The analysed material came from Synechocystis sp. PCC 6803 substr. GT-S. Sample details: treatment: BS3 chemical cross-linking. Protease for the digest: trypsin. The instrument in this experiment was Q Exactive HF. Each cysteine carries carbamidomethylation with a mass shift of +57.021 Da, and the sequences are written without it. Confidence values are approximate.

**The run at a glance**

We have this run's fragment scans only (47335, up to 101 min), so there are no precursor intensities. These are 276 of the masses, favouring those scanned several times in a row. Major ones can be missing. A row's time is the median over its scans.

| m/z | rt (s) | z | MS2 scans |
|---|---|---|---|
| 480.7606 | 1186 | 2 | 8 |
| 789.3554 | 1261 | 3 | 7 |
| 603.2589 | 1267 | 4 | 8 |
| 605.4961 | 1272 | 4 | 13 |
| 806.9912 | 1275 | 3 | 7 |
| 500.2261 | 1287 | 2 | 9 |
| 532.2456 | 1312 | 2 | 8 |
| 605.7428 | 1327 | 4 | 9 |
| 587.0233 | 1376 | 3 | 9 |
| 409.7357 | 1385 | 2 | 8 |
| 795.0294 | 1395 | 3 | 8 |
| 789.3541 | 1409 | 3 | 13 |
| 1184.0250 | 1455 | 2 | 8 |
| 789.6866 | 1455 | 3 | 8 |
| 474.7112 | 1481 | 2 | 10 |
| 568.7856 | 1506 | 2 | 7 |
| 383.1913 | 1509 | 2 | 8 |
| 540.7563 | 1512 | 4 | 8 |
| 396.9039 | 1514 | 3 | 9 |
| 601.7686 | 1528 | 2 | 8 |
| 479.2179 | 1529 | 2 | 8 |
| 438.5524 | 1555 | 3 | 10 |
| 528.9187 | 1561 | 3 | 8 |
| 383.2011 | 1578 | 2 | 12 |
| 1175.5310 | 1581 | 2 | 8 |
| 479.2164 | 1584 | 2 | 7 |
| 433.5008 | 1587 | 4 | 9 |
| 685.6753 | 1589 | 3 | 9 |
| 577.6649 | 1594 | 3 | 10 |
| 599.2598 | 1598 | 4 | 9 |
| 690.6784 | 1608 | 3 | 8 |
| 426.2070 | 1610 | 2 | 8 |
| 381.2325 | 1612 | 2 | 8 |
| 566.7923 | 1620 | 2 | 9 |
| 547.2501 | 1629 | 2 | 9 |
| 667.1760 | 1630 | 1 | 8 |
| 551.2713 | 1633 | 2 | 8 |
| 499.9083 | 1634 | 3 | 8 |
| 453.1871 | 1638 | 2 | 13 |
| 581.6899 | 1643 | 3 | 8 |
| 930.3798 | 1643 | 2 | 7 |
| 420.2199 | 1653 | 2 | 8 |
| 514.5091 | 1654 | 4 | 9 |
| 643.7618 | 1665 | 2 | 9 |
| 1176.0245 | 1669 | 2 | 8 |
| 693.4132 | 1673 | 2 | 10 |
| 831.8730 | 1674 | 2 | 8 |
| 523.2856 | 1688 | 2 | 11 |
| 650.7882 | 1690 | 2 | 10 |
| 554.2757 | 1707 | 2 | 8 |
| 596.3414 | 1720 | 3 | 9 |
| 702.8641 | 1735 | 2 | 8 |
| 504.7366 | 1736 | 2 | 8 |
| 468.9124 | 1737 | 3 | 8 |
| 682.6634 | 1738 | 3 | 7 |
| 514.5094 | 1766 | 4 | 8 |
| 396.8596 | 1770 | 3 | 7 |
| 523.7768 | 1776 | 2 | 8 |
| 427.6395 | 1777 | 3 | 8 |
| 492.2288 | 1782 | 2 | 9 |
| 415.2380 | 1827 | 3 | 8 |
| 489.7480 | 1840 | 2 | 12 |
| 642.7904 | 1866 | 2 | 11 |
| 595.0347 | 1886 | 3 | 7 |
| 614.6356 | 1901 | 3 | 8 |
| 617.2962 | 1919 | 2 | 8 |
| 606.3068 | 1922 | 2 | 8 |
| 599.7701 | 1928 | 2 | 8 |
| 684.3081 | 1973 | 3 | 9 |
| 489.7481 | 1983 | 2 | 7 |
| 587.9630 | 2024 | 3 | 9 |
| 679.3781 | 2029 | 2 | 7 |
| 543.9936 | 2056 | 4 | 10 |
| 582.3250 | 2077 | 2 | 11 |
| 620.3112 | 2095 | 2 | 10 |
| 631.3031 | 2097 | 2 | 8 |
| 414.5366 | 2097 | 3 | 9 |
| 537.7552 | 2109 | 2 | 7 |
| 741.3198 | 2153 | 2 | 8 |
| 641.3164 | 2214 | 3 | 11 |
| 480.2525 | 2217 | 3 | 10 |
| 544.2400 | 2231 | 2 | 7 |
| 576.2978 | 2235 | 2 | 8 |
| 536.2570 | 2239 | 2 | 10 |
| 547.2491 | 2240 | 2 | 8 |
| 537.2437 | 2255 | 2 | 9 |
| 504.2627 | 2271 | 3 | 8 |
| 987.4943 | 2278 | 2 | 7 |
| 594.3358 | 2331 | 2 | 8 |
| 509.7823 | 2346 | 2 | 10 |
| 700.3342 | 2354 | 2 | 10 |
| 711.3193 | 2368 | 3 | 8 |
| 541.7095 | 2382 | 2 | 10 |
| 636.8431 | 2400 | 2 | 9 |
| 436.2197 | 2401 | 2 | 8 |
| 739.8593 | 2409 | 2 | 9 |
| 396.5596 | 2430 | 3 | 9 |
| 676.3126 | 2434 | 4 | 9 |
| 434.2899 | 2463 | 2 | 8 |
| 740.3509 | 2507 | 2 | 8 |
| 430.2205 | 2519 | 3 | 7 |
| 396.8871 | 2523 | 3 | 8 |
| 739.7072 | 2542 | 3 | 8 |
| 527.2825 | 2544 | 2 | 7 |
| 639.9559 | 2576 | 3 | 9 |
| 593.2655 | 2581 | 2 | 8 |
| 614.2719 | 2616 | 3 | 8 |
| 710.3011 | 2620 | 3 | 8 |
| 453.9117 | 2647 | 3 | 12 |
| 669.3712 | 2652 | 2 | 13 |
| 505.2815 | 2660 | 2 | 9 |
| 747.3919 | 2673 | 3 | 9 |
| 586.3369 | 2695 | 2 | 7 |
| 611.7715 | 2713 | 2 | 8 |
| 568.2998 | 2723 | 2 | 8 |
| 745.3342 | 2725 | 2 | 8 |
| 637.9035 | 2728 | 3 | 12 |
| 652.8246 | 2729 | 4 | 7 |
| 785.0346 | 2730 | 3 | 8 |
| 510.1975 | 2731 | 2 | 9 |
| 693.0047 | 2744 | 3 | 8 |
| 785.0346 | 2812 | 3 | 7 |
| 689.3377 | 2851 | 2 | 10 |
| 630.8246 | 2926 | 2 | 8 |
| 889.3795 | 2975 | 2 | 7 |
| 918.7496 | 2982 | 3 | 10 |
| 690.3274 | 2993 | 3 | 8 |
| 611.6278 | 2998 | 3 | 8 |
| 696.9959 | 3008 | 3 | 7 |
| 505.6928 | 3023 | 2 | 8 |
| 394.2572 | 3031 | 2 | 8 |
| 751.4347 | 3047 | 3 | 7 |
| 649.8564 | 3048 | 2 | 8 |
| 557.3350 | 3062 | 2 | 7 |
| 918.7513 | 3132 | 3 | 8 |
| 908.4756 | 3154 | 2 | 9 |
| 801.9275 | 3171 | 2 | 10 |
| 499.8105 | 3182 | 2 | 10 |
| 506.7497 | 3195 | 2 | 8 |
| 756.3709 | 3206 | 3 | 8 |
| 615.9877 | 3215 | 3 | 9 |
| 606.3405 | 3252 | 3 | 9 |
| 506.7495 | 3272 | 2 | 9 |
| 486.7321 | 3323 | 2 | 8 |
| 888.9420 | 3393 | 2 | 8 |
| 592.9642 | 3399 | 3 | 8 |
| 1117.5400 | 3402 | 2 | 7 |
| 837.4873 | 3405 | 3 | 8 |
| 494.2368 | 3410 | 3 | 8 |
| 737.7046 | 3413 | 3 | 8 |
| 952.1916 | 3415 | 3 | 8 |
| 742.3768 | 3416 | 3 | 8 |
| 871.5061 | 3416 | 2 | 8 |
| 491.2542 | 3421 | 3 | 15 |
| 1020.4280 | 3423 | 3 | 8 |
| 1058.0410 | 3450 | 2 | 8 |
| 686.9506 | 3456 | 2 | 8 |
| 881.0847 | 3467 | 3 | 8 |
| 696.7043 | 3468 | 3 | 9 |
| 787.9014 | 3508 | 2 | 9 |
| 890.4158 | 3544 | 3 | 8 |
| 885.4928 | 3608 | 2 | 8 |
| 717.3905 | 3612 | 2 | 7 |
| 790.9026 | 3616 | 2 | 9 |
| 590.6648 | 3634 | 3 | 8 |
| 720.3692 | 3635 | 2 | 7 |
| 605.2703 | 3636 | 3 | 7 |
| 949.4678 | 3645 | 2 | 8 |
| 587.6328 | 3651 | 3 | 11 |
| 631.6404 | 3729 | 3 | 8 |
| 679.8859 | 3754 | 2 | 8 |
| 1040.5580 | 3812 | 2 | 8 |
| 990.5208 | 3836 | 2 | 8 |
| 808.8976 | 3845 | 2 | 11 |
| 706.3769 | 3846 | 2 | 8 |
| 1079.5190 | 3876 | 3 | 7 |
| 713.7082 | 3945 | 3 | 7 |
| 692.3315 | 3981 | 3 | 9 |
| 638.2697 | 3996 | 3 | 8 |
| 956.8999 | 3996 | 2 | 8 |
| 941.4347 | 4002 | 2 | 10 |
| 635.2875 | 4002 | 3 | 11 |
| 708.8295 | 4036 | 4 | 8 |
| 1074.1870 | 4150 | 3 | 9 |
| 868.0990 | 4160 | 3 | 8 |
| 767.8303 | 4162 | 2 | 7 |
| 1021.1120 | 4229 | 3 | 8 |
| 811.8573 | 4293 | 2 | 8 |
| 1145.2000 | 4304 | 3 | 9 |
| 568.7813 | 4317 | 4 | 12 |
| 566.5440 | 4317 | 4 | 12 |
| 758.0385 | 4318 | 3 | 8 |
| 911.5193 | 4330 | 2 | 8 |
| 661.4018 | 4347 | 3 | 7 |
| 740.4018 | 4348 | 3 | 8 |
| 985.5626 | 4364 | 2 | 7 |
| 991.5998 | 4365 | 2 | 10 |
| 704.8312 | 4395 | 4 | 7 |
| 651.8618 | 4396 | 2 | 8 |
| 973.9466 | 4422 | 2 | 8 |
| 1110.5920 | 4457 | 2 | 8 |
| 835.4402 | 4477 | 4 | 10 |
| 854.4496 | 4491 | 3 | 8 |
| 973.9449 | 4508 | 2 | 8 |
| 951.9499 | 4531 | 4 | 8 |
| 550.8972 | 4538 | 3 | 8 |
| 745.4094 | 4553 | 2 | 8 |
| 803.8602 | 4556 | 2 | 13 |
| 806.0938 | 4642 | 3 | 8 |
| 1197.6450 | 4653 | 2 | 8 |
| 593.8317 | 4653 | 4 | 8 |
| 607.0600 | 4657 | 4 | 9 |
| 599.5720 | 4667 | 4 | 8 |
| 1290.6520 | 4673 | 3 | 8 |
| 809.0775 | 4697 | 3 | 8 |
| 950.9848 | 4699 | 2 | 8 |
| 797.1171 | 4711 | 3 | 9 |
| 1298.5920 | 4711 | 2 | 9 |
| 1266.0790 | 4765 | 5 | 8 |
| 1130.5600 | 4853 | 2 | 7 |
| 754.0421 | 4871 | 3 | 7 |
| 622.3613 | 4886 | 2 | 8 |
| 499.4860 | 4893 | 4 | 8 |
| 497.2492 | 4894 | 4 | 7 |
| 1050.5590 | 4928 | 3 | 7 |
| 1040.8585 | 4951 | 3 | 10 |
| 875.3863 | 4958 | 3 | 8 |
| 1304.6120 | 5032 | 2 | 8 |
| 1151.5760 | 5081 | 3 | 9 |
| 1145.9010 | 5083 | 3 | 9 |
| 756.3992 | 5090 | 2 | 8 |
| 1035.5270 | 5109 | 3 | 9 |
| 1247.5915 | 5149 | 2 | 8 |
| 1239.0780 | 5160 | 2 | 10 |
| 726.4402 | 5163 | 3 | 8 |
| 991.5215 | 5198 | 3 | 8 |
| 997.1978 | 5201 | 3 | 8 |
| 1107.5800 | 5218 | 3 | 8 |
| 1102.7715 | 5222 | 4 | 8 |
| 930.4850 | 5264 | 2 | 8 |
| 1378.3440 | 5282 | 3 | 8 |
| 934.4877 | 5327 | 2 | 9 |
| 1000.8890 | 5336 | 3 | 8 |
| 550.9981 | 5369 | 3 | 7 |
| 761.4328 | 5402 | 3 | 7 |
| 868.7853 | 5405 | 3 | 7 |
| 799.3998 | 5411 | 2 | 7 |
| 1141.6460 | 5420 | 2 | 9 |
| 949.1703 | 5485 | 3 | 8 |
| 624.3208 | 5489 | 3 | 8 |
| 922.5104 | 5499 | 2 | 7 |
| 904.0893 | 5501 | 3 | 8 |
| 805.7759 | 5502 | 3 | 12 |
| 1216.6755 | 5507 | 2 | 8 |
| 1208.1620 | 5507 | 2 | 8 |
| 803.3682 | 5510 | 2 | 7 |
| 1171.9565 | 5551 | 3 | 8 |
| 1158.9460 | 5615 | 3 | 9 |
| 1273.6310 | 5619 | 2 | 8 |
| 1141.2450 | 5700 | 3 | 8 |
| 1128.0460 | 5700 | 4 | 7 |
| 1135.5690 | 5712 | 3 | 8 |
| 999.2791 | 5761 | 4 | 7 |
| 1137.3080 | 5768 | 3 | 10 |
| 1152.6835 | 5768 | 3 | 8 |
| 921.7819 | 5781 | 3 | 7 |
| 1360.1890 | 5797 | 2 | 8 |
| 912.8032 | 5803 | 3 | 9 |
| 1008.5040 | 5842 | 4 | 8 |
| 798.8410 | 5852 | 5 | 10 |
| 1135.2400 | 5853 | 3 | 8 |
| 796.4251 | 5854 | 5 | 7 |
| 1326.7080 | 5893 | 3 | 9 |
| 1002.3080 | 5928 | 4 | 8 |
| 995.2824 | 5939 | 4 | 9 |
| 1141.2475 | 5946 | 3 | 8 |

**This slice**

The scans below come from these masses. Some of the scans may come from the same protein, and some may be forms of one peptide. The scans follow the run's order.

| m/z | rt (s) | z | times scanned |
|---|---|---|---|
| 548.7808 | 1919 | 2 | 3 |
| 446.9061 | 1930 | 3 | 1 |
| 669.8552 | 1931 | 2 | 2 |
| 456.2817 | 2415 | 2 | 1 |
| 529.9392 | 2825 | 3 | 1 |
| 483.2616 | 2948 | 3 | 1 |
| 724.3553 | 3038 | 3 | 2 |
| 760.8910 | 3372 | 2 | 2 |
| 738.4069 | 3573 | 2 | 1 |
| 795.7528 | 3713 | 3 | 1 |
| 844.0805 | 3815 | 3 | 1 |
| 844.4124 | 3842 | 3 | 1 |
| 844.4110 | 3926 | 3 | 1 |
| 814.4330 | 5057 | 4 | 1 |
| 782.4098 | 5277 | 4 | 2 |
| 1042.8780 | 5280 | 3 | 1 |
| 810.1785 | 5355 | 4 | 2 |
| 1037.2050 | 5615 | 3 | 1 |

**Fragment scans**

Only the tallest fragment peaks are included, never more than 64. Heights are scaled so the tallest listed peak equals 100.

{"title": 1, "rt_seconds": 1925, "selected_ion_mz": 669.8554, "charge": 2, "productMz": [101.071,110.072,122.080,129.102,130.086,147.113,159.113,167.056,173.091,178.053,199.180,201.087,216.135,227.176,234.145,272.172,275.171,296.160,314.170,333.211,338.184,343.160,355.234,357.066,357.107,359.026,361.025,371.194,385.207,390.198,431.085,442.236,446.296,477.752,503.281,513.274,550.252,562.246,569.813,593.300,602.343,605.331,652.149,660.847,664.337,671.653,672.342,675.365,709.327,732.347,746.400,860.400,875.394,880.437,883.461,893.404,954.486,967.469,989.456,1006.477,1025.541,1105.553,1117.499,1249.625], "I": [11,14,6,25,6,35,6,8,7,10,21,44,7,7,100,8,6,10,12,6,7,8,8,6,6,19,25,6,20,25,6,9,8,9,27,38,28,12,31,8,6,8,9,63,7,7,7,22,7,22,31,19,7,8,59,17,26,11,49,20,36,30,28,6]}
Explained peaks: [(147.113, "y1"), (234.145, "y2"), (333.211, "y3"), (446.296, "y4"), (675.365, "y6"), (338.184, "y6^2"), (746.400, "y7"), (883.461, "y8"), (442.236, "y8^2"), (954.486, "y9"), (477.752, "y9^2"), (1025.541, "y10"), (513.274, "y10^2"), (569.813, "y11^2"), (605.331, "y12^2"), (201.087, "b2"), (314.170, "b3"), (385.207, "b4"), (593.300, "b6"), (664.337, "b7"), (893.404, "b9"), (1006.477, "b10"), (1105.553, "b11"), (129.102, "y1-H2O"), (130.086, "y1-NH3"), (216.135, "y2-H2O"), (296.160, "b3-H2O"), (875.394, "b9-H2O"), (989.456, "b10-NH3"), (173.091, "a2"), (660.847, "prec-H2O^2"), (343.160, "int. NDL"), (110.072, "H immonium")]
Assignment: EAIAAHANDLVSK
Estimated confidence: firm, 99%

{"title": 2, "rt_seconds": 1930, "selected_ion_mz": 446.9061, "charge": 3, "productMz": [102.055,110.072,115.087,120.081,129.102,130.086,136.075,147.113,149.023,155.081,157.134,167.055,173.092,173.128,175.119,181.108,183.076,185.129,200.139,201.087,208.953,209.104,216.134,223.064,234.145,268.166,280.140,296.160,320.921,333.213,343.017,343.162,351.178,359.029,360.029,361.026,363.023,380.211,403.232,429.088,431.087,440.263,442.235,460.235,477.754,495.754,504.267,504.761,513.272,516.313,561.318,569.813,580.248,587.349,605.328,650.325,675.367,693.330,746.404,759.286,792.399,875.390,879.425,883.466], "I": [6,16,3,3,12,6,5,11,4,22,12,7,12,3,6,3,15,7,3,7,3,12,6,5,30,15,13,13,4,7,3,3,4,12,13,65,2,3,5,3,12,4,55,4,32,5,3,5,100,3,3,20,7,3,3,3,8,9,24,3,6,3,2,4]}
Same neutral mass as scan 1, in a different charge state and at about the same time. Shared peaks include that scan's y6, y7, y8, y8^2, y9^2, y10^2, y11^2 and y12^2.
Explained peaks: [(147.113, "y1"), (234.145, "y2"), (333.213, "y3"), (561.318, "y5"), (675.367, "y6"), (746.404, "y7"), (883.466, "y8"), (442.235, "y8^2"), (477.754, "y9^2"), (513.272, "y10^2"), (569.813, "y11^2"), (380.211, "y11^3"), (605.328, "y12^2"), (201.087, "b2"), (129.102, "y1-H2O"), (130.086, "y1-NH3"), (216.134, "y2-H2O"), (504.267, "y10-H2O^2"), (504.761, "y10-NH3^2"), (183.076, "b2-H2O"), (296.160, "b3-H2O"), (102.055, "a1"), (173.092, "a2"), (157.134, "int. AI-CO"), (181.108, "int. AH-CO"), (185.129, "int. AI"), (209.104, "int. AH"), (280.140, "int. AAH"), (343.162, "int. NDL"), (351.178, "int. AAHA"), (110.072, "H immonium")]
Assignment: EAIAAHANDLVSK
Estimated confidence: firm, 99%

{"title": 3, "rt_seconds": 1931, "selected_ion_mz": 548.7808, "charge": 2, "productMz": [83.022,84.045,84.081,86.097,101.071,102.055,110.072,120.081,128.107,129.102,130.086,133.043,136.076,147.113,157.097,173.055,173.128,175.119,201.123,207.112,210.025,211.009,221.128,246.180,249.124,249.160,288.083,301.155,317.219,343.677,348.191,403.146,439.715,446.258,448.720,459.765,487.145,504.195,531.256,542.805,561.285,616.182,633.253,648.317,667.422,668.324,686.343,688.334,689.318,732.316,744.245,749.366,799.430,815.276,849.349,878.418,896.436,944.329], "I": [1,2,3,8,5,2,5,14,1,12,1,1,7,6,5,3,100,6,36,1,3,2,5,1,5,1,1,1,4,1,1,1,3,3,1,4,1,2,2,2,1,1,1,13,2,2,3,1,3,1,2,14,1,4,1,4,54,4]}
Explained peaks: [(147.113, "y1"), (246.180, "y2"), (317.219, "y3"), (446.258, "y4"), (561.285, "y5"), (648.317, "y6"), (749.366, "y7"), (896.436, "y8"), (448.720, "y8^2"), (201.123, "b2"), (348.191, "b3"), (129.102, "y1-H2O"), (130.086, "y1-NH3"), (878.418, "y8-H2O"), (439.715, "y8-H2O^2"), (173.128, "a2"), (221.128, "int. FT-CO"), (249.124, "int. FT"), (403.146, "int. SDEA"), (84.045, "E-H2O immonium"), (84.081, "K-NH3 immonium"), (102.055, "E immonium"), (120.081, "F immonium")]
Assignment: TVFTSDEAVK
Estimated confidence: firm, 99%

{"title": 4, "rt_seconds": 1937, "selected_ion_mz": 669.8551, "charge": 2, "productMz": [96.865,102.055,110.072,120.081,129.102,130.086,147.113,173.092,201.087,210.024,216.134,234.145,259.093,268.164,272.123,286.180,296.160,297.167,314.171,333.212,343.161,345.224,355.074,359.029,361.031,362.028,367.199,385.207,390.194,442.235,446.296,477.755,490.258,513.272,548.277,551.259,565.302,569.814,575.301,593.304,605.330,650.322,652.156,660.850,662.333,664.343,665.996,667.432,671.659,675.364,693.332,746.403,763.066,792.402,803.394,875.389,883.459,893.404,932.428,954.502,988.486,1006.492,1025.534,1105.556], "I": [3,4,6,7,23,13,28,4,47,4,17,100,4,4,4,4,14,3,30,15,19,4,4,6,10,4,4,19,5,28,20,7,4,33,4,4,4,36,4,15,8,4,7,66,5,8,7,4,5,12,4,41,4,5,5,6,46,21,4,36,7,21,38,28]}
The same precursor as scan 1 and at about the same time. Recurring here: scan 1's y8, y8^2, y9, y9^2, y10, y10^2, y11^2 and y12^2.
Explained peaks: [(147.113, "y1"), (234.145, "y2"), (333.212, "y3"), (446.296, "y4"), (675.364, "y6"), (746.403, "y7"), (883.459, "y8"), (442.235, "y8^2"), (954.502, "y9"), (477.755, "y9^2"), (1025.534, "y10"), (513.272, "y10^2"), (569.814, "y11^2"), (605.330, "y12^2"), (201.087, "b2"), (314.171, "b3"), (385.207, "b4"), (593.304, "b6"), (664.343, "b7"), (893.404, "b9"), (1006.492, "b10"), (1105.556, "b11"), (129.102, "y1-H2O"), (130.086, "y1-NH3"), (216.134, "y2-H2O"), (296.160, "b3-H2O"), (367.199, "b4-H2O"), (575.301, "b6-H2O"), (875.389, "b9-H2O"), (988.486, "b10-H2O"), (102.055, "a1"), (173.092, "a2"), (286.180, "a3"), (660.850, "prec-H2O^2"), (343.161, "int. NDL"), (110.072, "H immonium")]
Assignment: EAIAAHANDLVSK
Estimated confidence: firm, 99%

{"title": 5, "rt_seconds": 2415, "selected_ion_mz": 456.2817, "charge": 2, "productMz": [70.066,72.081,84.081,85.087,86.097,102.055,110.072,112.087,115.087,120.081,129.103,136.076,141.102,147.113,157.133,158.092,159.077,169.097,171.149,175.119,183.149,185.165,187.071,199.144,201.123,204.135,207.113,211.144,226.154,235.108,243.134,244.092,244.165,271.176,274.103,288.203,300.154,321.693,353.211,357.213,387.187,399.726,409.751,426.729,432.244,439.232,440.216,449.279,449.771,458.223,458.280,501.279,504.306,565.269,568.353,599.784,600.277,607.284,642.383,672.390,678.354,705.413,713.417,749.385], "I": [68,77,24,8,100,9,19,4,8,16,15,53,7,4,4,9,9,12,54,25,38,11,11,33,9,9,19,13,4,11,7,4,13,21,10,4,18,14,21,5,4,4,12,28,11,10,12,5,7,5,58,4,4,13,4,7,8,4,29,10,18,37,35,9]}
Explained peaks: [(147.113, "y1"), (204.135, "y2"), (432.244, "y4"), (642.383, "y6"), (321.693, "y6^2"), (713.417, "y7"), (357.213, "y7^2"), (199.144, "b2"), (129.103, "y1-H2O"), (171.149, "a2"), (70.066, "P immonium"), (72.081, "V immonium"), (84.081, "K-NH3 immonium"), (86.097, "L/I immonium")]
Assignment: VVAPILDGK
Estimated confidence: firm, 99%

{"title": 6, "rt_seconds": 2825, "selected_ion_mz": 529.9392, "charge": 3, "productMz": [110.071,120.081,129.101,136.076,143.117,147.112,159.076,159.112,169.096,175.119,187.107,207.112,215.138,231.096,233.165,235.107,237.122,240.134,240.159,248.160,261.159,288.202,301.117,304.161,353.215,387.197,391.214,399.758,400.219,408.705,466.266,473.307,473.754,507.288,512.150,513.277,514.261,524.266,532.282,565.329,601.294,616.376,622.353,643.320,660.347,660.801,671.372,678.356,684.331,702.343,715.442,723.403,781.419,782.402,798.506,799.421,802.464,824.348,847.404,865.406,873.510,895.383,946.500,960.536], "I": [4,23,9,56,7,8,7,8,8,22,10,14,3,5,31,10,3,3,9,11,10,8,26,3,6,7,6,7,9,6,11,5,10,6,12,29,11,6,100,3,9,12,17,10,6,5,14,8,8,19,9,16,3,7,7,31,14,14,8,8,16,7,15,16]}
Explained peaks: [(147.112, "y1"), (248.160, "y2"), (466.266, "y4"), (565.329, "y5"), (622.353, "y6"), (723.403, "y7"), (601.294, "b5"), (702.343, "b6"), (865.406, "b7"), (129.101, "y1-H2O"), (684.331, "b6-H2O"), (847.404, "b7-H2O"), (524.266, "prec-NH3^3"), (514.261, "int. RDIE"), (120.081, "F immonium"), (136.076, "Y immonium")]
Assignment: SRDIETYTGVFATK
Estimated confidence: firm, 99%

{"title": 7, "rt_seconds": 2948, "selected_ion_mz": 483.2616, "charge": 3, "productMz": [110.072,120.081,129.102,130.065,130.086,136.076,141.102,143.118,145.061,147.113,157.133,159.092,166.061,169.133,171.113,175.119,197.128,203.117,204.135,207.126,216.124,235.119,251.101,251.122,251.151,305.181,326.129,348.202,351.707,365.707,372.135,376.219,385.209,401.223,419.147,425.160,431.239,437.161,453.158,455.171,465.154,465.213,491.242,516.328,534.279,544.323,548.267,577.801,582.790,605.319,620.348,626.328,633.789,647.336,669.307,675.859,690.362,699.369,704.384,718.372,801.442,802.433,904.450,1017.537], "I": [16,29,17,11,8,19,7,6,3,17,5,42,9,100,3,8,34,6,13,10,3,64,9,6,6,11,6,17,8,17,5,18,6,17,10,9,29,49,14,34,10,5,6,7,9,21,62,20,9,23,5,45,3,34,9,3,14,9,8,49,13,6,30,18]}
Explained peaks: [(147.113, "y1"), (204.135, "y2"), (305.181, "y3"), (376.219, "y4"), (491.242, "y5"), (548.267, "y6"), (647.336, "y7"), (718.372, "y8"), (904.450, "y9"), (1017.537, "y10"), (577.801, "y11^2"), (626.328, "y12^2"), (675.859, "y13^2"), (197.128, "b2"), (431.239, "b4"), (216.124, "b4^2"), (544.323, "b5"), (365.707, "b6^2"), (801.442, "b7"), (401.223, "b7^2"), (129.102, "y1-H2O"), (130.086, "y1-NH3"), (169.133, "a2"), (516.328, "a5"), (143.118, "int. AV-CO"), (171.113, "int. AV"), (235.119, "int. PH"), (251.151, "int. HL"), (348.202, "int. PHL"), (534.279, "int. PHLW"), (605.319, "int. PHLWA"), (704.384, "int. PHLWAV"), (110.072, "H immonium"), (159.092, "W immonium")]
Assignment: PVPHLWAVGDATGK
Estimated confidence: firm, 99%

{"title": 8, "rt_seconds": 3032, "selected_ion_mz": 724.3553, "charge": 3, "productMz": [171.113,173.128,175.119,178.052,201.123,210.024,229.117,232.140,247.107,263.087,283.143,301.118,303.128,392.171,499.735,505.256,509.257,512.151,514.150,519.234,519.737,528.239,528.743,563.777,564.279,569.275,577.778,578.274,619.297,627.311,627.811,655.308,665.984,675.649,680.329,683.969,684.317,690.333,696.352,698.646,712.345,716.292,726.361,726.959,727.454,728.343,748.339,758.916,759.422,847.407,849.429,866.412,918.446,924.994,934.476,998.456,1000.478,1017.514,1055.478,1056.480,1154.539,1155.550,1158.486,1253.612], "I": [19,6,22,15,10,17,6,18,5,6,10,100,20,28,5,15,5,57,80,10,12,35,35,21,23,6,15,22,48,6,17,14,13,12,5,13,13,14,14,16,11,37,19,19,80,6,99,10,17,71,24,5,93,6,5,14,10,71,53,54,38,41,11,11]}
Explained peaks: [(175.119, "y1"), (232.140, "y2"), (392.171, "y3"), (505.256, "y4"), (619.297, "y5"), (748.339, "y6"), (847.407, "y7"), (918.446, "y8"), (1017.514, "y9"), (509.257, "y9^2"), (263.087, "b2"), (655.308, "b6"), (998.456, "b10"), (499.735, "b10^2"), (1055.478, "b11"), (528.239, "b11^2"), (1154.539, "b12"), (577.778, "b12^2"), (1253.612, "b13"), (627.311, "b13^2"), (1000.478, "y9-NH3"), (519.234, "b11-H2O^2"), (171.113, "int. VA"), (201.123, "int. VE-CO"), (229.117, "int. VE"), (519.737, "b11-H2O^2 M+1"), (528.743, "b11^2 M+1"), (1056.480, "b11 M+1"), (1155.550, "b12 M+1")]
Assignment: MMLAHAASGQGVVAVENICGR
Estimated confidence: firm, 99%

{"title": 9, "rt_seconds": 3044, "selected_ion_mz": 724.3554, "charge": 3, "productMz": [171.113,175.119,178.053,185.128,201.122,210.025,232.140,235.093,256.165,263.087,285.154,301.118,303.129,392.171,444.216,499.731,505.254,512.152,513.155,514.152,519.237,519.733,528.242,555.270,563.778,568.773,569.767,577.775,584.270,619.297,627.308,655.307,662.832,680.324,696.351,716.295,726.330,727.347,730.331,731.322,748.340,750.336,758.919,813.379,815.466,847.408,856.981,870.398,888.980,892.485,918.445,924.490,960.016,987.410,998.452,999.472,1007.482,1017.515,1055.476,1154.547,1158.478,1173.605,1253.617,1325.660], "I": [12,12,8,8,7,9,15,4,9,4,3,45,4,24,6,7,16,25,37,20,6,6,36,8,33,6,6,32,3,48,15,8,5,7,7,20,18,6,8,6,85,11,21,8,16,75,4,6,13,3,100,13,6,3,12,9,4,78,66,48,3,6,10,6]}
Same precursor as scan 8 and at about the same time. Recurring here: scan 8's y2, y3, y4, y5, y6, y7, y8 and y9.
Explained peaks: [(175.119, "y1"), (232.140, "y2"), (392.171, "y3"), (505.254, "y4"), (619.297, "y5"), (748.340, "y6"), (847.408, "y7"), (918.445, "y8"), (1017.515, "y9"), (1173.605, "y11"), (263.087, "b2"), (584.270, "b5"), (655.307, "b6"), (813.379, "b8"), (870.398, "b9"), (998.452, "b10"), (499.731, "b10^2"), (1055.476, "b11"), (528.242, "b11^2"), (1154.547, "b12"), (577.775, "b12^2"), (1253.617, "b13"), (627.308, "b13^2"), (662.832, "b14^2"), (730.331, "y6-H2O"), (519.237, "b11-H2O^2"), (519.733, "b11-NH3^2"), (568.773, "b12-H2O^2"), (235.093, "a2"), (171.113, "int. VA"), (185.128, "int. LA"), (256.165, "int. GVV"), (285.154, "int. QGV")]
Assignment: MMLAHAASGQGVVAVENICGR
Estimated confidence: firm, 99%

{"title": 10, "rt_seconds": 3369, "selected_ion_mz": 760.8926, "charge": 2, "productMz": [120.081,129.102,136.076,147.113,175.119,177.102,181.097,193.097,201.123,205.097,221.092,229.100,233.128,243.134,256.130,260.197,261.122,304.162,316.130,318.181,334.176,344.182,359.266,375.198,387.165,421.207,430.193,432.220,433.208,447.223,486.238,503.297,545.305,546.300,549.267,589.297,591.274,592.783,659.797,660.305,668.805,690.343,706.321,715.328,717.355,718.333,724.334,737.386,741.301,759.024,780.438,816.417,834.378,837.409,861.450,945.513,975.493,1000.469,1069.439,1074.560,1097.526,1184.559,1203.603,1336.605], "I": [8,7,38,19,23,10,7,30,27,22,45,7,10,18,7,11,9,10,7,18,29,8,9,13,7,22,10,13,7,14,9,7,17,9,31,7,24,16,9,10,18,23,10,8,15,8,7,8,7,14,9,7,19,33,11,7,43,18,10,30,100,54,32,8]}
Explained peaks: [(147.113, "y1"), (260.197, "y2"), (359.266, "y3"), (861.450, "y7"), (975.493, "y8"), (1074.560, "y9"), (1203.603, "y10"), (205.097, "b2"), (318.181, "b3"), (447.223, "b4"), (129.102, "y1-H2O"), (177.102, "a2"), (120.081, "F immonium")]
Assignment: GFIEVNDQMQVIK
Estimated confidence: firm, 99%
Another precursor seems to contribute: GYISPYFVTDAER, charge 2, m/z 759.37; its peaks: y1 175.119, b2 221.092, y2 304.162, b3 334.176, y3 375.198, b4 421.207, y5 591.274, y6 690.343, y7 837.409, y8 1000.469, y9 1097.526, y10 1184.559

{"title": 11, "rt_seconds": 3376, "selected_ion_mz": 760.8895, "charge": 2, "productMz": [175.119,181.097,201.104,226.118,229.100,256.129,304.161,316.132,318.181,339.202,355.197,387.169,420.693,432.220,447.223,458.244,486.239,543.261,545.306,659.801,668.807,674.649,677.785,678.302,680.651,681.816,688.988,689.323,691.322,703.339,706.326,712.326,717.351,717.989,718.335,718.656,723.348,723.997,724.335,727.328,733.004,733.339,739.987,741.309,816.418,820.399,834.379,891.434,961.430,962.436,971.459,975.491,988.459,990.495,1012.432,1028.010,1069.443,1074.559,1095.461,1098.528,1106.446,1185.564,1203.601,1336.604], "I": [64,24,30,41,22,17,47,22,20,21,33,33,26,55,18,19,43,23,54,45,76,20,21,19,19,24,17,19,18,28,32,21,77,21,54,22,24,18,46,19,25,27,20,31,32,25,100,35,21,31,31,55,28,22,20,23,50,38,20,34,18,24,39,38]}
The same precursor as scan 10 and at about the same time. Shared peaks include scan 10's b3, b4, y8, y9 and y10.
Explained peaks: [(975.491, "y8"), (1074.559, "y9"), (1203.601, "y10"), (318.181, "b3"), (447.223, "b4")]
Assignment: GFIEVNDQMQVIK
Estimated confidence: good, 90%

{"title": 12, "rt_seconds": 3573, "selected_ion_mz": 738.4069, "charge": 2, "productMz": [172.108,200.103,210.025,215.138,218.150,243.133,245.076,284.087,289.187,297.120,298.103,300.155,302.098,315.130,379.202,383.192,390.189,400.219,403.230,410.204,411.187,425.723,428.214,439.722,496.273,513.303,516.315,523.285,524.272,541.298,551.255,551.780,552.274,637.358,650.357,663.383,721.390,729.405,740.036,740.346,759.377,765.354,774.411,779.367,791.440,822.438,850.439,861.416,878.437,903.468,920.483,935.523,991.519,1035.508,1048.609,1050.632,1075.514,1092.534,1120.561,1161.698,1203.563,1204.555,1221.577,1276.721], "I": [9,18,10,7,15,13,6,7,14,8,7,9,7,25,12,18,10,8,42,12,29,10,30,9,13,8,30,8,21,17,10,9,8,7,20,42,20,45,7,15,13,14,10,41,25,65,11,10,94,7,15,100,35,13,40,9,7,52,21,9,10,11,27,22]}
Explained peaks: [(379.202, "y3"), (650.357, "y6"), (721.390, "y7"), (822.438, "y8"), (935.523, "y9"), (1048.609, "y10"), (1161.698, "y11"), (1276.721, "y12"), (200.103, "b2"), (315.130, "b3"), (428.214, "b4"), (541.298, "b5"), (297.120, "b3-H2O"), (298.103, "b3-NH3"), (410.204, "b4-H2O"), (411.187, "b4-NH3"), (523.285, "b5-H2O"), (524.272, "b5-NH3"), (637.358, "b6-NH3"), (172.108, "a2"), (400.219, "a4"), (513.303, "a5"), (729.405, "prec-H2O^2"), (215.138, "int. IT"), (300.155, "int. ADL")]
Assignment: QADLIITAGTITMK
Estimated confidence: firm, 99%

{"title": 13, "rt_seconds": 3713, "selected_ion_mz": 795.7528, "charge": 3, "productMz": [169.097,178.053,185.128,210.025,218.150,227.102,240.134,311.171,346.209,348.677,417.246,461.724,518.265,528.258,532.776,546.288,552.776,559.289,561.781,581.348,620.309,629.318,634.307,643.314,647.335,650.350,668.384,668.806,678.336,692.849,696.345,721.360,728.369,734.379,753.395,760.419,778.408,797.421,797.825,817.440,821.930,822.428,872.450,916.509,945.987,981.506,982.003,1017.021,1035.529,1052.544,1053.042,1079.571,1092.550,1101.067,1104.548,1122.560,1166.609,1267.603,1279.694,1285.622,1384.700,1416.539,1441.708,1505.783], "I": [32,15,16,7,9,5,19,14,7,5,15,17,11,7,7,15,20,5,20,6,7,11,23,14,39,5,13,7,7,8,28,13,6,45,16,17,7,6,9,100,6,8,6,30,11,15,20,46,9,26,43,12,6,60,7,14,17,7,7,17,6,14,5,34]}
Explained peaks: [(218.150, "y2"), (346.209, "y3"), (417.246, "y4"), (546.288, "y5"), (647.335, "y6"), (760.419, "y7"), (817.440, "y8"), (916.509, "y9"), (1079.571, "y10"), (1166.609, "y11"), (1279.694, "y12"), (1505.783, "y14"), (753.395, "y14^2"), (821.930, "y15^2"), (872.450, "y16^2"), (945.987, "y17^2"), (981.506, "y18^2"), (1017.021, "y19^2"), (1052.544, "y20^2"), (1101.067, "y21^2"), (734.379, "y21^3"), (185.128, "b2"), (629.318, "y6-H2O"), (1092.550, "y21-NH3^2"), (169.097, "int. PA"), (227.102, "int. PE"), (240.134, "int. PAA"), (311.171, "int. PAAA"), (559.289, "int. PAAAFT"), (822.428, "y15^2 M+1"), (982.003, "y18^2 M+1"), (1053.042, "y20^2 M+1")]
Assignment: AIPAAAFTHPEISYVGLTEAQAK
Estimated confidence: firm, 99%

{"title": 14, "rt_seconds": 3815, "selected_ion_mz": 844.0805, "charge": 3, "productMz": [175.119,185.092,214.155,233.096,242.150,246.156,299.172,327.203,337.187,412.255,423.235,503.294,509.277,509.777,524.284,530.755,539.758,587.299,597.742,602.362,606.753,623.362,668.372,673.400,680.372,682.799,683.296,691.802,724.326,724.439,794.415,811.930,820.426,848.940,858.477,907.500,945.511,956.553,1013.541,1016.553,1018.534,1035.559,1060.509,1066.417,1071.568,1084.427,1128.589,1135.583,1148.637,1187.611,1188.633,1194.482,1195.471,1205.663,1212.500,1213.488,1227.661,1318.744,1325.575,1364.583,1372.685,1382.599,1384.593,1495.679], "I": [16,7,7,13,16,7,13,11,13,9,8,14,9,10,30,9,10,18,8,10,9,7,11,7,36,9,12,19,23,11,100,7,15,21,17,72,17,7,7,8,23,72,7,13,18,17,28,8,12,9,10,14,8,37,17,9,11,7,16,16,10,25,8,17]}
Explained peaks: [(175.119, "y1"), (423.235, "y3"), (524.284, "y4"), (680.372, "y6"), (794.415, "y7"), (907.500, "y8"), (1035.559, "y9"), (1148.637, "y10"), (1205.663, "y11"), (1318.744, "y12"), (1135.583, "y20^2"), (1084.427, "b9"), (1212.500, "b10"), (606.753, "b10^2"), (1325.575, "b11"), (1382.599, "b12"), (691.802, "b12^2"), (1495.679, "b13"), (1018.534, "y9-NH3"), (509.277, "y9-H2O^2"), (509.777, "y9-NH3^2"), (1188.633, "y11-NH3"), (1066.417, "b9-H2O"), (1194.482, "b10-H2O"), (1195.471, "b10-NH3"), (597.742, "b10-H2O^2"), (1364.583, "b12-H2O"), (682.799, "b12-H2O^2"), (683.296, "b12-NH3^2"), (233.096, "a2"), (214.155, "int. LQ-CO"), (242.150, "int. LQ"), (299.172, "int. QLG"), (412.255, "int. QLGI")]
Assignment: EMSDQDHLQQLGIQINGVTFTR
Estimated confidence: firm, 99%

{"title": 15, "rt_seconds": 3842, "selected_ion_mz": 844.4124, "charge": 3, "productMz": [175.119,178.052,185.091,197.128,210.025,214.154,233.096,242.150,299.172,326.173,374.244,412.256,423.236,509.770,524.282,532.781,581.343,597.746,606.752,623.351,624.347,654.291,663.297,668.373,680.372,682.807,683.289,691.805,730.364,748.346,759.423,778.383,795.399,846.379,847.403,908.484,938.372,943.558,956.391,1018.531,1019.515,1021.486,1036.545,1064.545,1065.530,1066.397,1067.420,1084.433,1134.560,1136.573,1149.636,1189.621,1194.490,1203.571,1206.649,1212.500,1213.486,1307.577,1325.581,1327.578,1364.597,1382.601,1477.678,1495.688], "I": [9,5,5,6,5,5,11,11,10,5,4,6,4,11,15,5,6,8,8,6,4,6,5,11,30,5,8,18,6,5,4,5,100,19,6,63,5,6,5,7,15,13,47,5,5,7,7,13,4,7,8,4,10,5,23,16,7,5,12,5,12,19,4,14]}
Against scan 14, the neutral mass is about 1.00 Da heavier. The peaks in common include scan 14's b11, b12, b12^2, b13, y1, y3, y4 and y6. Moved by the same mass: that scan's y7 to 795.399, y8 to 908.484, y9 to 1036.545, y10 to 1149.636, y11 to 1206.649.
Explained peaks: [(175.119, "y1"), (423.236, "y3"), (524.282, "y4"), (623.351, "y5"), (680.372, "y6"), (795.399, "y7"), (908.484, "y8"), (1036.545, "y9"), (1149.636, "y10"), (1206.649, "y11"), (1084.433, "b9"), (1212.500, "b10"), (606.752, "b10^2"), (1325.581, "b11"), (663.297, "b11^2"), (1382.601, "b12"), (691.805, "b12^2"), (1495.688, "b13"), (748.346, "b13^2"), (1018.531, "y9-H2O"), (1019.515, "y9-NH3"), (509.770, "y9-H2O^2"), (1189.621, "y11-NH3"), (938.372, "b8-H2O"), (1067.420, "b9-NH3"), (1194.490, "b10-H2O"), (597.746, "b10-H2O^2"), (1307.577, "b11-H2O"), (654.291, "b11-H2O^2"), (1364.597, "b12-H2O"), (683.289, "b12-NH3^2"), (1477.678, "b13-H2O"), (233.096, "a2"), (214.154, "int. LQ-CO"), (242.150, "int. LQ"), (299.172, "int. QLG"), (412.256, "int. QLGI")]
Assignment: EMSDQDHLQQLGIQIN(+0.98)GVTFTR
Estimated confidence: firm, 99%

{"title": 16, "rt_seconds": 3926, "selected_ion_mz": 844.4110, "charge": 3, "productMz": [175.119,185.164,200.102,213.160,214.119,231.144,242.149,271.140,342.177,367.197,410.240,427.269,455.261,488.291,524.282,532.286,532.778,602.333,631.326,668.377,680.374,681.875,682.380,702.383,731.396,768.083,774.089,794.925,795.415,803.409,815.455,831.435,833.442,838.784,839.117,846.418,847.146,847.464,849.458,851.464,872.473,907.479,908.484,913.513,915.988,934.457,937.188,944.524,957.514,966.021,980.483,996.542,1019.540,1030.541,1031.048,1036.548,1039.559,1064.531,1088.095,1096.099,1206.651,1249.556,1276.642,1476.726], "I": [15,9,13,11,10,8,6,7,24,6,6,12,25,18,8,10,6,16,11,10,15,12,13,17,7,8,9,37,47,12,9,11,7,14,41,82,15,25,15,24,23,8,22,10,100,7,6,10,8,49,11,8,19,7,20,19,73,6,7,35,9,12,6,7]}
Same precursor as scan 15. The peaks in common include scan 15's y1, y4, y6, y7, y8, y9 and y11.
Explained peaks: [(175.119, "y1"), (524.282, "y4"), (680.374, "y6"), (795.415, "y7"), (908.484, "y8"), (1036.548, "y9"), (1206.651, "y11"), (913.513, "y16^2")]
Assignment: EMSDQDHLQQLGIQIN(+0.98)GVTFTR
Estimated confidence: good, 90%

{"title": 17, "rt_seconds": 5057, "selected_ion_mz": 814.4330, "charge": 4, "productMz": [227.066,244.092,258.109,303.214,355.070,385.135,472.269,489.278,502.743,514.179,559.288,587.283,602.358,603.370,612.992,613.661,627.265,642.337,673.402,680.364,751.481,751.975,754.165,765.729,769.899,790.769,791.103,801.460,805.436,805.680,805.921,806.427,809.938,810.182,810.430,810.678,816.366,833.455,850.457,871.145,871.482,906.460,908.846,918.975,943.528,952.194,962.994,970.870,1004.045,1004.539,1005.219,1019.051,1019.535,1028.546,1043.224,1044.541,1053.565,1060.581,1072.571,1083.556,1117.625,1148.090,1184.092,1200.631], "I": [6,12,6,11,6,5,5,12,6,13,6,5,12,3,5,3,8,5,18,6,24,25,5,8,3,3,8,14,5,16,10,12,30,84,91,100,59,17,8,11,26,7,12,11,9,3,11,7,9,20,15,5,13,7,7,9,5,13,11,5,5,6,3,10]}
Explained peaks: [(303.214, "y2"), (489.278, "y4"), (602.358, "y5"), (673.402, "y6"), (801.460, "y7"), (943.528, "y9"), (472.269, "y9^2"), (1072.571, "y10"), (1200.631, "y11"), (850.457, "y16^2"), (918.975, "y17^2"), (612.992, "y17^3"), (1004.045, "y19^2"), (1060.581, "y20^2"), (790.769, "y22^3"), (833.455, "y24^3"), (871.145, "y25^3"), (908.846, "y26^3"), (970.870, "y28^3"), (1004.539, "y29^3"), (244.092, "b2"), (805.921, "y15-H2O^2"), (806.427, "y15-NH3^2"), (227.066, "b2-NH3"), (385.135, "b4-NH3"), (514.179, "b5-NH3"), (627.265, "b6-NH3"), (502.743, "b10-H2O^2"), (559.288, "b11-H2O^2"), (769.899, "b15-NH3^2"), (805.436, "b16-NH3^2"), (906.460, "b18-NH3^2"), (962.994, "b19-NH3^2"), (1019.051, "b20-H2O^2"), (1019.535, "b20-NH3^2"), (1083.556, "b21-NH3^2"), (1148.090, "b22-NH3^2"), (809.938, "prec-H2O^4"), (810.182, "prec-NH3^4"), (258.109, "int. QE"), (791.103, "y22^3 M+1"), (810.430, "prec-NH3^4 M+1"), (810.678, "prec-NH3^4 M+2"), (871.482, "y25^3 M+1")]
Assignment: QDTGELLGAHIIGIHASDLIQEAAQAIADRK
Estimated confidence: firm, 99%

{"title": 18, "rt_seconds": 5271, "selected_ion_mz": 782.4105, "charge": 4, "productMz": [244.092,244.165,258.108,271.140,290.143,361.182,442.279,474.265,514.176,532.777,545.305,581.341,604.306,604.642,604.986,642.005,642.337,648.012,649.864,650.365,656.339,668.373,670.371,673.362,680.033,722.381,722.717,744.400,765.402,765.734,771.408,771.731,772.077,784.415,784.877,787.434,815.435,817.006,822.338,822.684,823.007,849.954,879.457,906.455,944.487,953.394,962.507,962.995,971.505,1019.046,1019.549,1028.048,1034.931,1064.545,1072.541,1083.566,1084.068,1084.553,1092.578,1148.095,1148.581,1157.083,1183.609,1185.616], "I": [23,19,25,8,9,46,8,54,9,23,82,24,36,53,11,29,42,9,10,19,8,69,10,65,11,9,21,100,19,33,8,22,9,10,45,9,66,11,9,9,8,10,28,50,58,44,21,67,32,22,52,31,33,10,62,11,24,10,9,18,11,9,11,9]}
Against scan 17, this peptide measures about 128.09 Da lighter. Shared peaks include that scan's b2. Moved by the same mass: scan 17's y4 to 361.182 (y3 here), y5 to 474.265 (y4 here), y6 to 545.305 (y5 here), y7 to 673.362 (y6 here), y9 to 815.435 (y8 here).
Explained peaks: [(290.143, "y2"), (361.182, "y3"), (474.265, "y4"), (545.305, "y5"), (673.362, "y6"), (744.400, "y7"), (815.435, "y8"), (944.487, "y9"), (1072.541, "y10"), (1185.616, "y11"), (649.864, "y12^2"), (244.092, "b2"), (971.505, "b19^2"), (648.012, "b19^3"), (1028.048, "b20^2"), (771.408, "b22^3"), (656.339, "y6-NH3"), (514.176, "b5-NH3"), (906.455, "b18-NH3^2"), (962.507, "b19-H2O^2"), (962.995, "b19-NH3^2"), (1019.046, "b20-H2O^2"), (1019.549, "b20-NH3^2"), (1083.566, "b21-NH3^2"), (1148.095, "b22-NH3^2"), (1183.609, "b23-NH3^2"), (258.108, "int. QE"), (271.140, "int. AAQ"), (1084.068, "b21-NH3^2 M+1")]
Assignment: QDTGELLGAHIIGIHASDLIQEAAQAIADR
Estimated confidence: good, 90%

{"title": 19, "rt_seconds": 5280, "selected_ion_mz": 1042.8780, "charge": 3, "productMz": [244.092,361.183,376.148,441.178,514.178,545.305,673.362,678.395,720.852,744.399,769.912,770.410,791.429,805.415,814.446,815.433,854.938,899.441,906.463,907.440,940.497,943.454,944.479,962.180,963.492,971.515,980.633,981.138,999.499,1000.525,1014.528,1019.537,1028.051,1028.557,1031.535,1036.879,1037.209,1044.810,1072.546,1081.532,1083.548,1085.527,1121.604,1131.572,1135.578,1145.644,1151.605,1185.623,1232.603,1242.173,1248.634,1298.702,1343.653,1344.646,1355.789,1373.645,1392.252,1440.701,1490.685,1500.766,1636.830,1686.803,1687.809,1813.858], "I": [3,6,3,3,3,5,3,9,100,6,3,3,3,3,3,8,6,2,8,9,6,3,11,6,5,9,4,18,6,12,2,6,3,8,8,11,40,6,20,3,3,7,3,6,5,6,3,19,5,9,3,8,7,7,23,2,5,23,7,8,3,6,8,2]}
Same neutral mass as scan 18, in a different charge state and at about the same time. Recurring here: scan 18's y3, y5, y6, y7, y8, y9, y10 and y11.
Explained peaks: [(361.183, "y3"), (545.305, "y5"), (673.362, "y6"), (744.399, "y7"), (815.433, "y8"), (944.479, "y9"), (1072.546, "y10"), (1185.623, "y11"), (1298.702, "y12"), (1500.766, "y14"), (854.938, "y16^2"), (1121.604, "y21^2"), (1242.173, "y24^2"), (244.092, "b2"), (1135.578, "b11"), (971.515, "b19^2"), (1028.051, "b20^2"), (514.178, "b5-NH3"), (769.912, "b15-NH3^2"), (805.415, "b16-NH3^2"), (906.463, "b18-NH3^2"), (1019.537, "b20-NH3^2"), (1083.548, "b21-NH3^2"), (1036.879, "prec-H2O^3"), (1037.209, "prec-NH3^3"), (770.410, "b15-NH3^2 M+1")]
Assignment: QDTGELLGAHIIGIHASDLIQEAAQAIADR
Estimated confidence: firm, 99%

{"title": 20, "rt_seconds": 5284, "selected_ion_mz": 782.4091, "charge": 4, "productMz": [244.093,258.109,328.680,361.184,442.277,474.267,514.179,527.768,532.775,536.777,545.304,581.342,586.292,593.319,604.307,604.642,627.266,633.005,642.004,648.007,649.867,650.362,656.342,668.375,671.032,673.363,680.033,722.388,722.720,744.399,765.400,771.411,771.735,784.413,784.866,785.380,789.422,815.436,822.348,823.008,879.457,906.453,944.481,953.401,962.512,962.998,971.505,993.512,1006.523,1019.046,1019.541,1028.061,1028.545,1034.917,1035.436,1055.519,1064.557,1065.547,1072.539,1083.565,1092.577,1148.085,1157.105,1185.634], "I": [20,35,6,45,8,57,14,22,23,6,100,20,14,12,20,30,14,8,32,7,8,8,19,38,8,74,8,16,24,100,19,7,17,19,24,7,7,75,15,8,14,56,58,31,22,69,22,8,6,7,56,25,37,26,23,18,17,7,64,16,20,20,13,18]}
Same neutral mass as scan 19, at another charge and at about the same time. Shared peaks include scan 19's y3, y5, y6, y7, y8, y9, y10 and y11.
Explained peaks: [(361.184, "y3"), (474.267, "y4"), (545.304, "y5"), (673.363, "y6"), (744.399, "y7"), (815.436, "y8"), (944.481, "y9"), (1072.539, "y10"), (536.777, "y10^2"), (1185.634, "y11"), (593.319, "y11^2"), (1157.105, "y22^2"), (244.093, "b2"), (971.505, "b19^2"), (648.007, "b19^3"), (1028.061, "b20^2"), (771.411, "b22^3"), (656.342, "y6-NH3"), (1055.519, "y10-NH3"), (527.768, "y10-H2O^2"), (514.179, "b5-NH3"), (627.266, "b6-NH3"), (906.453, "b18-NH3^2"), (962.512, "b19-H2O^2"), (962.998, "b19-NH3^2"), (1019.046, "b20-H2O^2"), (1019.541, "b20-NH3^2"), (1083.565, "b21-NH3^2"), (1148.085, "b22-NH3^2"), (258.109, "int. QE")]
Assignment: QDTGELLGAHIIGIHASDLIQEAAQAIADR
Estimated confidence: good, 90%

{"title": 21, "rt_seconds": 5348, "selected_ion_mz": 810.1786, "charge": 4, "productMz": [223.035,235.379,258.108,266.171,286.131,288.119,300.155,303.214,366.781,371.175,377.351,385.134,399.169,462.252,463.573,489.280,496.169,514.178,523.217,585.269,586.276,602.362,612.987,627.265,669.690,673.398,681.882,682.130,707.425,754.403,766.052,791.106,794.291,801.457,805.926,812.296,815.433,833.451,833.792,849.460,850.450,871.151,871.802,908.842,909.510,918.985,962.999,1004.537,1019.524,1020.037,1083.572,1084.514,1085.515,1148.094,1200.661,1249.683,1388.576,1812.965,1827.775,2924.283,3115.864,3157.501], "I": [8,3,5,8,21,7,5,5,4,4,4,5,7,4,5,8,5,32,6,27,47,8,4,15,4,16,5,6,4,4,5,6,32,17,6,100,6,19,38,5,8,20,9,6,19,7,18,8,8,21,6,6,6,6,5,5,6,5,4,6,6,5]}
Relative to scan 17, the neutral mass is about 17.02 Da lighter. Recurring here: scan 17's y7, y16^2, y17^2, y17^3, y24^3, y25^3, y26^3 and y29^3.
Explained peaks: [(303.214, "y2"), (489.280, "y4"), (602.362, "y5"), (673.398, "y6"), (801.457, "y7"), (850.450, "y16^2"), (918.985, "y17^2"), (612.987, "y17^3"), (669.690, "y19^3"), (1249.683, "y24^2"), (833.451, "y24^3"), (871.151, "y25^3"), (908.842, "y26^3"), (1004.537, "y29^3"), (385.134, "b4"), (514.178, "b5"), (627.265, "b6"), (962.999, "b19^2"), (1019.524, "b20^2"), (1083.572, "b21^2"), (1148.094, "b22^2"), (496.169, "b5-H2O"), (805.926, "prec-NH3^4"), (288.119, "int. TGE"), (300.155, "int. GEL"), (833.792, "y24^3 M+1")]
Assignment: (-17.03)-QDTGELLGAHIIGIHASDLIQEAAQAIADRK
Estimated confidence: firm, 99%

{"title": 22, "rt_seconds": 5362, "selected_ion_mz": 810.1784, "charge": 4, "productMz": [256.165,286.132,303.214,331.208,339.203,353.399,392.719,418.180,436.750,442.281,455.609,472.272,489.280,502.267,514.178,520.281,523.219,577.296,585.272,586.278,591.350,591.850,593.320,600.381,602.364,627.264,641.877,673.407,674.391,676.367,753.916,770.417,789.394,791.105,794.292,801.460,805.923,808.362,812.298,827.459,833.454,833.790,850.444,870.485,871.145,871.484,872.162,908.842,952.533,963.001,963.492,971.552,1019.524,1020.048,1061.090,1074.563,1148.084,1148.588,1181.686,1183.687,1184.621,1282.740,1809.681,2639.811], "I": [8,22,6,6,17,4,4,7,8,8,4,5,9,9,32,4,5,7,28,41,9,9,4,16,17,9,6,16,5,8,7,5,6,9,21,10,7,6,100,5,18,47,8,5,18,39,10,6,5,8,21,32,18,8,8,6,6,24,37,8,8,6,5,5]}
Same precursor as scan 21 and at about the same time. The peaks in common include that scan's y4, y5, y6, y7, y16^2, y24^3, y25^3 and y26^3.
Explained peaks: [(303.214, "y2"), (489.280, "y4"), (602.364, "y5"), (673.407, "y6"), (801.460, "y7"), (436.750, "y8^2"), (472.272, "y9^2"), (850.444, "y16^2"), (833.454, "y24^3"), (871.145, "y25^3"), (908.842, "y26^3"), (514.178, "b5"), (627.264, "b6"), (963.001, "b19^2"), (1019.524, "b20^2"), (1148.084, "b22^2"), (789.394, "b23^3"), (392.719, "y7-NH3^2"), (1074.563, "b21-H2O^2"), (805.923, "prec-NH3^4"), (256.165, "int. AIA"), (833.790, "y24^3 M+1"), (871.484, "y25^3 M+1")]
Assignment: (-17.03)-QDTGELLGAHIIGIHASDLIQEAAQAIADRK
Estimated confidence: good, 90%

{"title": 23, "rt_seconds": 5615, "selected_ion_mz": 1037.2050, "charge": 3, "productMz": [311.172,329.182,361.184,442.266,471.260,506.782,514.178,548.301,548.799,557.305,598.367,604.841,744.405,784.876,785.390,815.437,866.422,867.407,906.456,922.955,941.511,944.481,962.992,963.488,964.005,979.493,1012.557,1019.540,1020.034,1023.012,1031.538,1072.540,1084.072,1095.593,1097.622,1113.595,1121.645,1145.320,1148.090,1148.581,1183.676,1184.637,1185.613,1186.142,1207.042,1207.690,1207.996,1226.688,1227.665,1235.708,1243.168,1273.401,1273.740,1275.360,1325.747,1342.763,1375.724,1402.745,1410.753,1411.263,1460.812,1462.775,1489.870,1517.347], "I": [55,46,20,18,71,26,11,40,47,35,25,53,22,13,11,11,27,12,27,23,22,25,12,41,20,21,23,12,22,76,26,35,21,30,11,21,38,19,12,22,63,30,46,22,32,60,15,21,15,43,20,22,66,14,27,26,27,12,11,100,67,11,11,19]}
Against scan 20, this peptide measures about 17.01 Da lighter. Recurring here: scan 20's y3, y7, y8, y9, y10 and y11. Shifted by that mass, divided by the ion's charge: that scan's b19^2 to 962.992, b20^2 to 1019.540.
Explained peaks: [(361.184, "y3"), (744.405, "y7"), (815.437, "y8"), (944.481, "y9"), (1072.540, "y10"), (1185.613, "y11"), (514.178, "b5"), (906.456, "b18^2"), (962.992, "b19^2"), (1019.540, "b20^2"), (1148.090, "b22^2"), (1410.753, "b28^2"), (1031.538, "prec-NH3^3"), (1020.034, "b20^2 M+1")]
Assignment: (-17.03)-QDTGELLGAHIIGIHASDLIQEAAQAIADR
Estimated confidence: good, 90%

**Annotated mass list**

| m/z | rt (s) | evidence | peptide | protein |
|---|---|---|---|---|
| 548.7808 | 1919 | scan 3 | TVFTSDEAVK | lpdA |
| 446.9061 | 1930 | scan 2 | EAIAAHANDLVSK | lpdA |
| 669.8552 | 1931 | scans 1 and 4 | EAIAAHANDLVSK | lpdA |
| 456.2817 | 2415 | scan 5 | VVAPILDGK | ndhK1 |
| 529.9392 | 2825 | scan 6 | SRDIETYTGVFATK | lpdA |
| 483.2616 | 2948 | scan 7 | PVPHLWAVGDATGK | lpdA |
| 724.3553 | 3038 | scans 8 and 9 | MMLAHAASGQGVVAVENICGR | lpdA |
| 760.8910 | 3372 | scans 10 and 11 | GFIEVNDQMQVIK | lpdA |
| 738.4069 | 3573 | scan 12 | QADLIITAGTITMK | ndhK1 |
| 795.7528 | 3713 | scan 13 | AIPAAAFTHPEISYVGLTEAQAK | lpdA |
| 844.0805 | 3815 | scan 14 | EMSDQDHLQQLGIQINGVTFTR | lpdA |
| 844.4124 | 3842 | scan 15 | EMSDQDHLQQLGIQIN(+0.98)GVTFTR | lpdA |
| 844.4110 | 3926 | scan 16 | EMSDQDHLQQLGIQIN(+0.98)GVTFTR | lpdA |
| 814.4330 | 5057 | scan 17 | QDTGELLGAHIIGIHASDLIQEAAQAIADRK | lpdA |
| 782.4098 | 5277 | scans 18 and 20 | QDTGELLGAHIIGIHASDLIQEAAQAIADR | lpdA |
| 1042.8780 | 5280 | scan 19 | QDTGELLGAHIIGIHASDLIQEAAQAIADR | lpdA |
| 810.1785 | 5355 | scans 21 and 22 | (-17.03)-QDTGELLGAHIIGIHASDLIQEAAQAIADRK | lpdA |
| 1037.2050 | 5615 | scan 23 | (-17.03)-QDTGELLGAHIIGIHASDLIQEAAQAIADR | lpdA |

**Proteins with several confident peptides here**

- Scans 1, 2, 3, 4, 6, 7, 8, 9, 10, 11, 13, 14, 15, 16, 17, 18, 19, 20, 21, 22 and 23: 10 peptides of Dihydrolipoyl dehydrogenase (lpdA, P72740). These scans cover residues 64-98, 163-172, 231-244, 298-310, 314-348, 356-378 and 417-447 of its 474 residues.
- Scans 5 and 12: 2 peptides of NAD(P)H-quinone oxidoreductase subunit K 1 (ndhK1, P19050). These scans cover residues 90-103 and 202-210 of its 248 residues.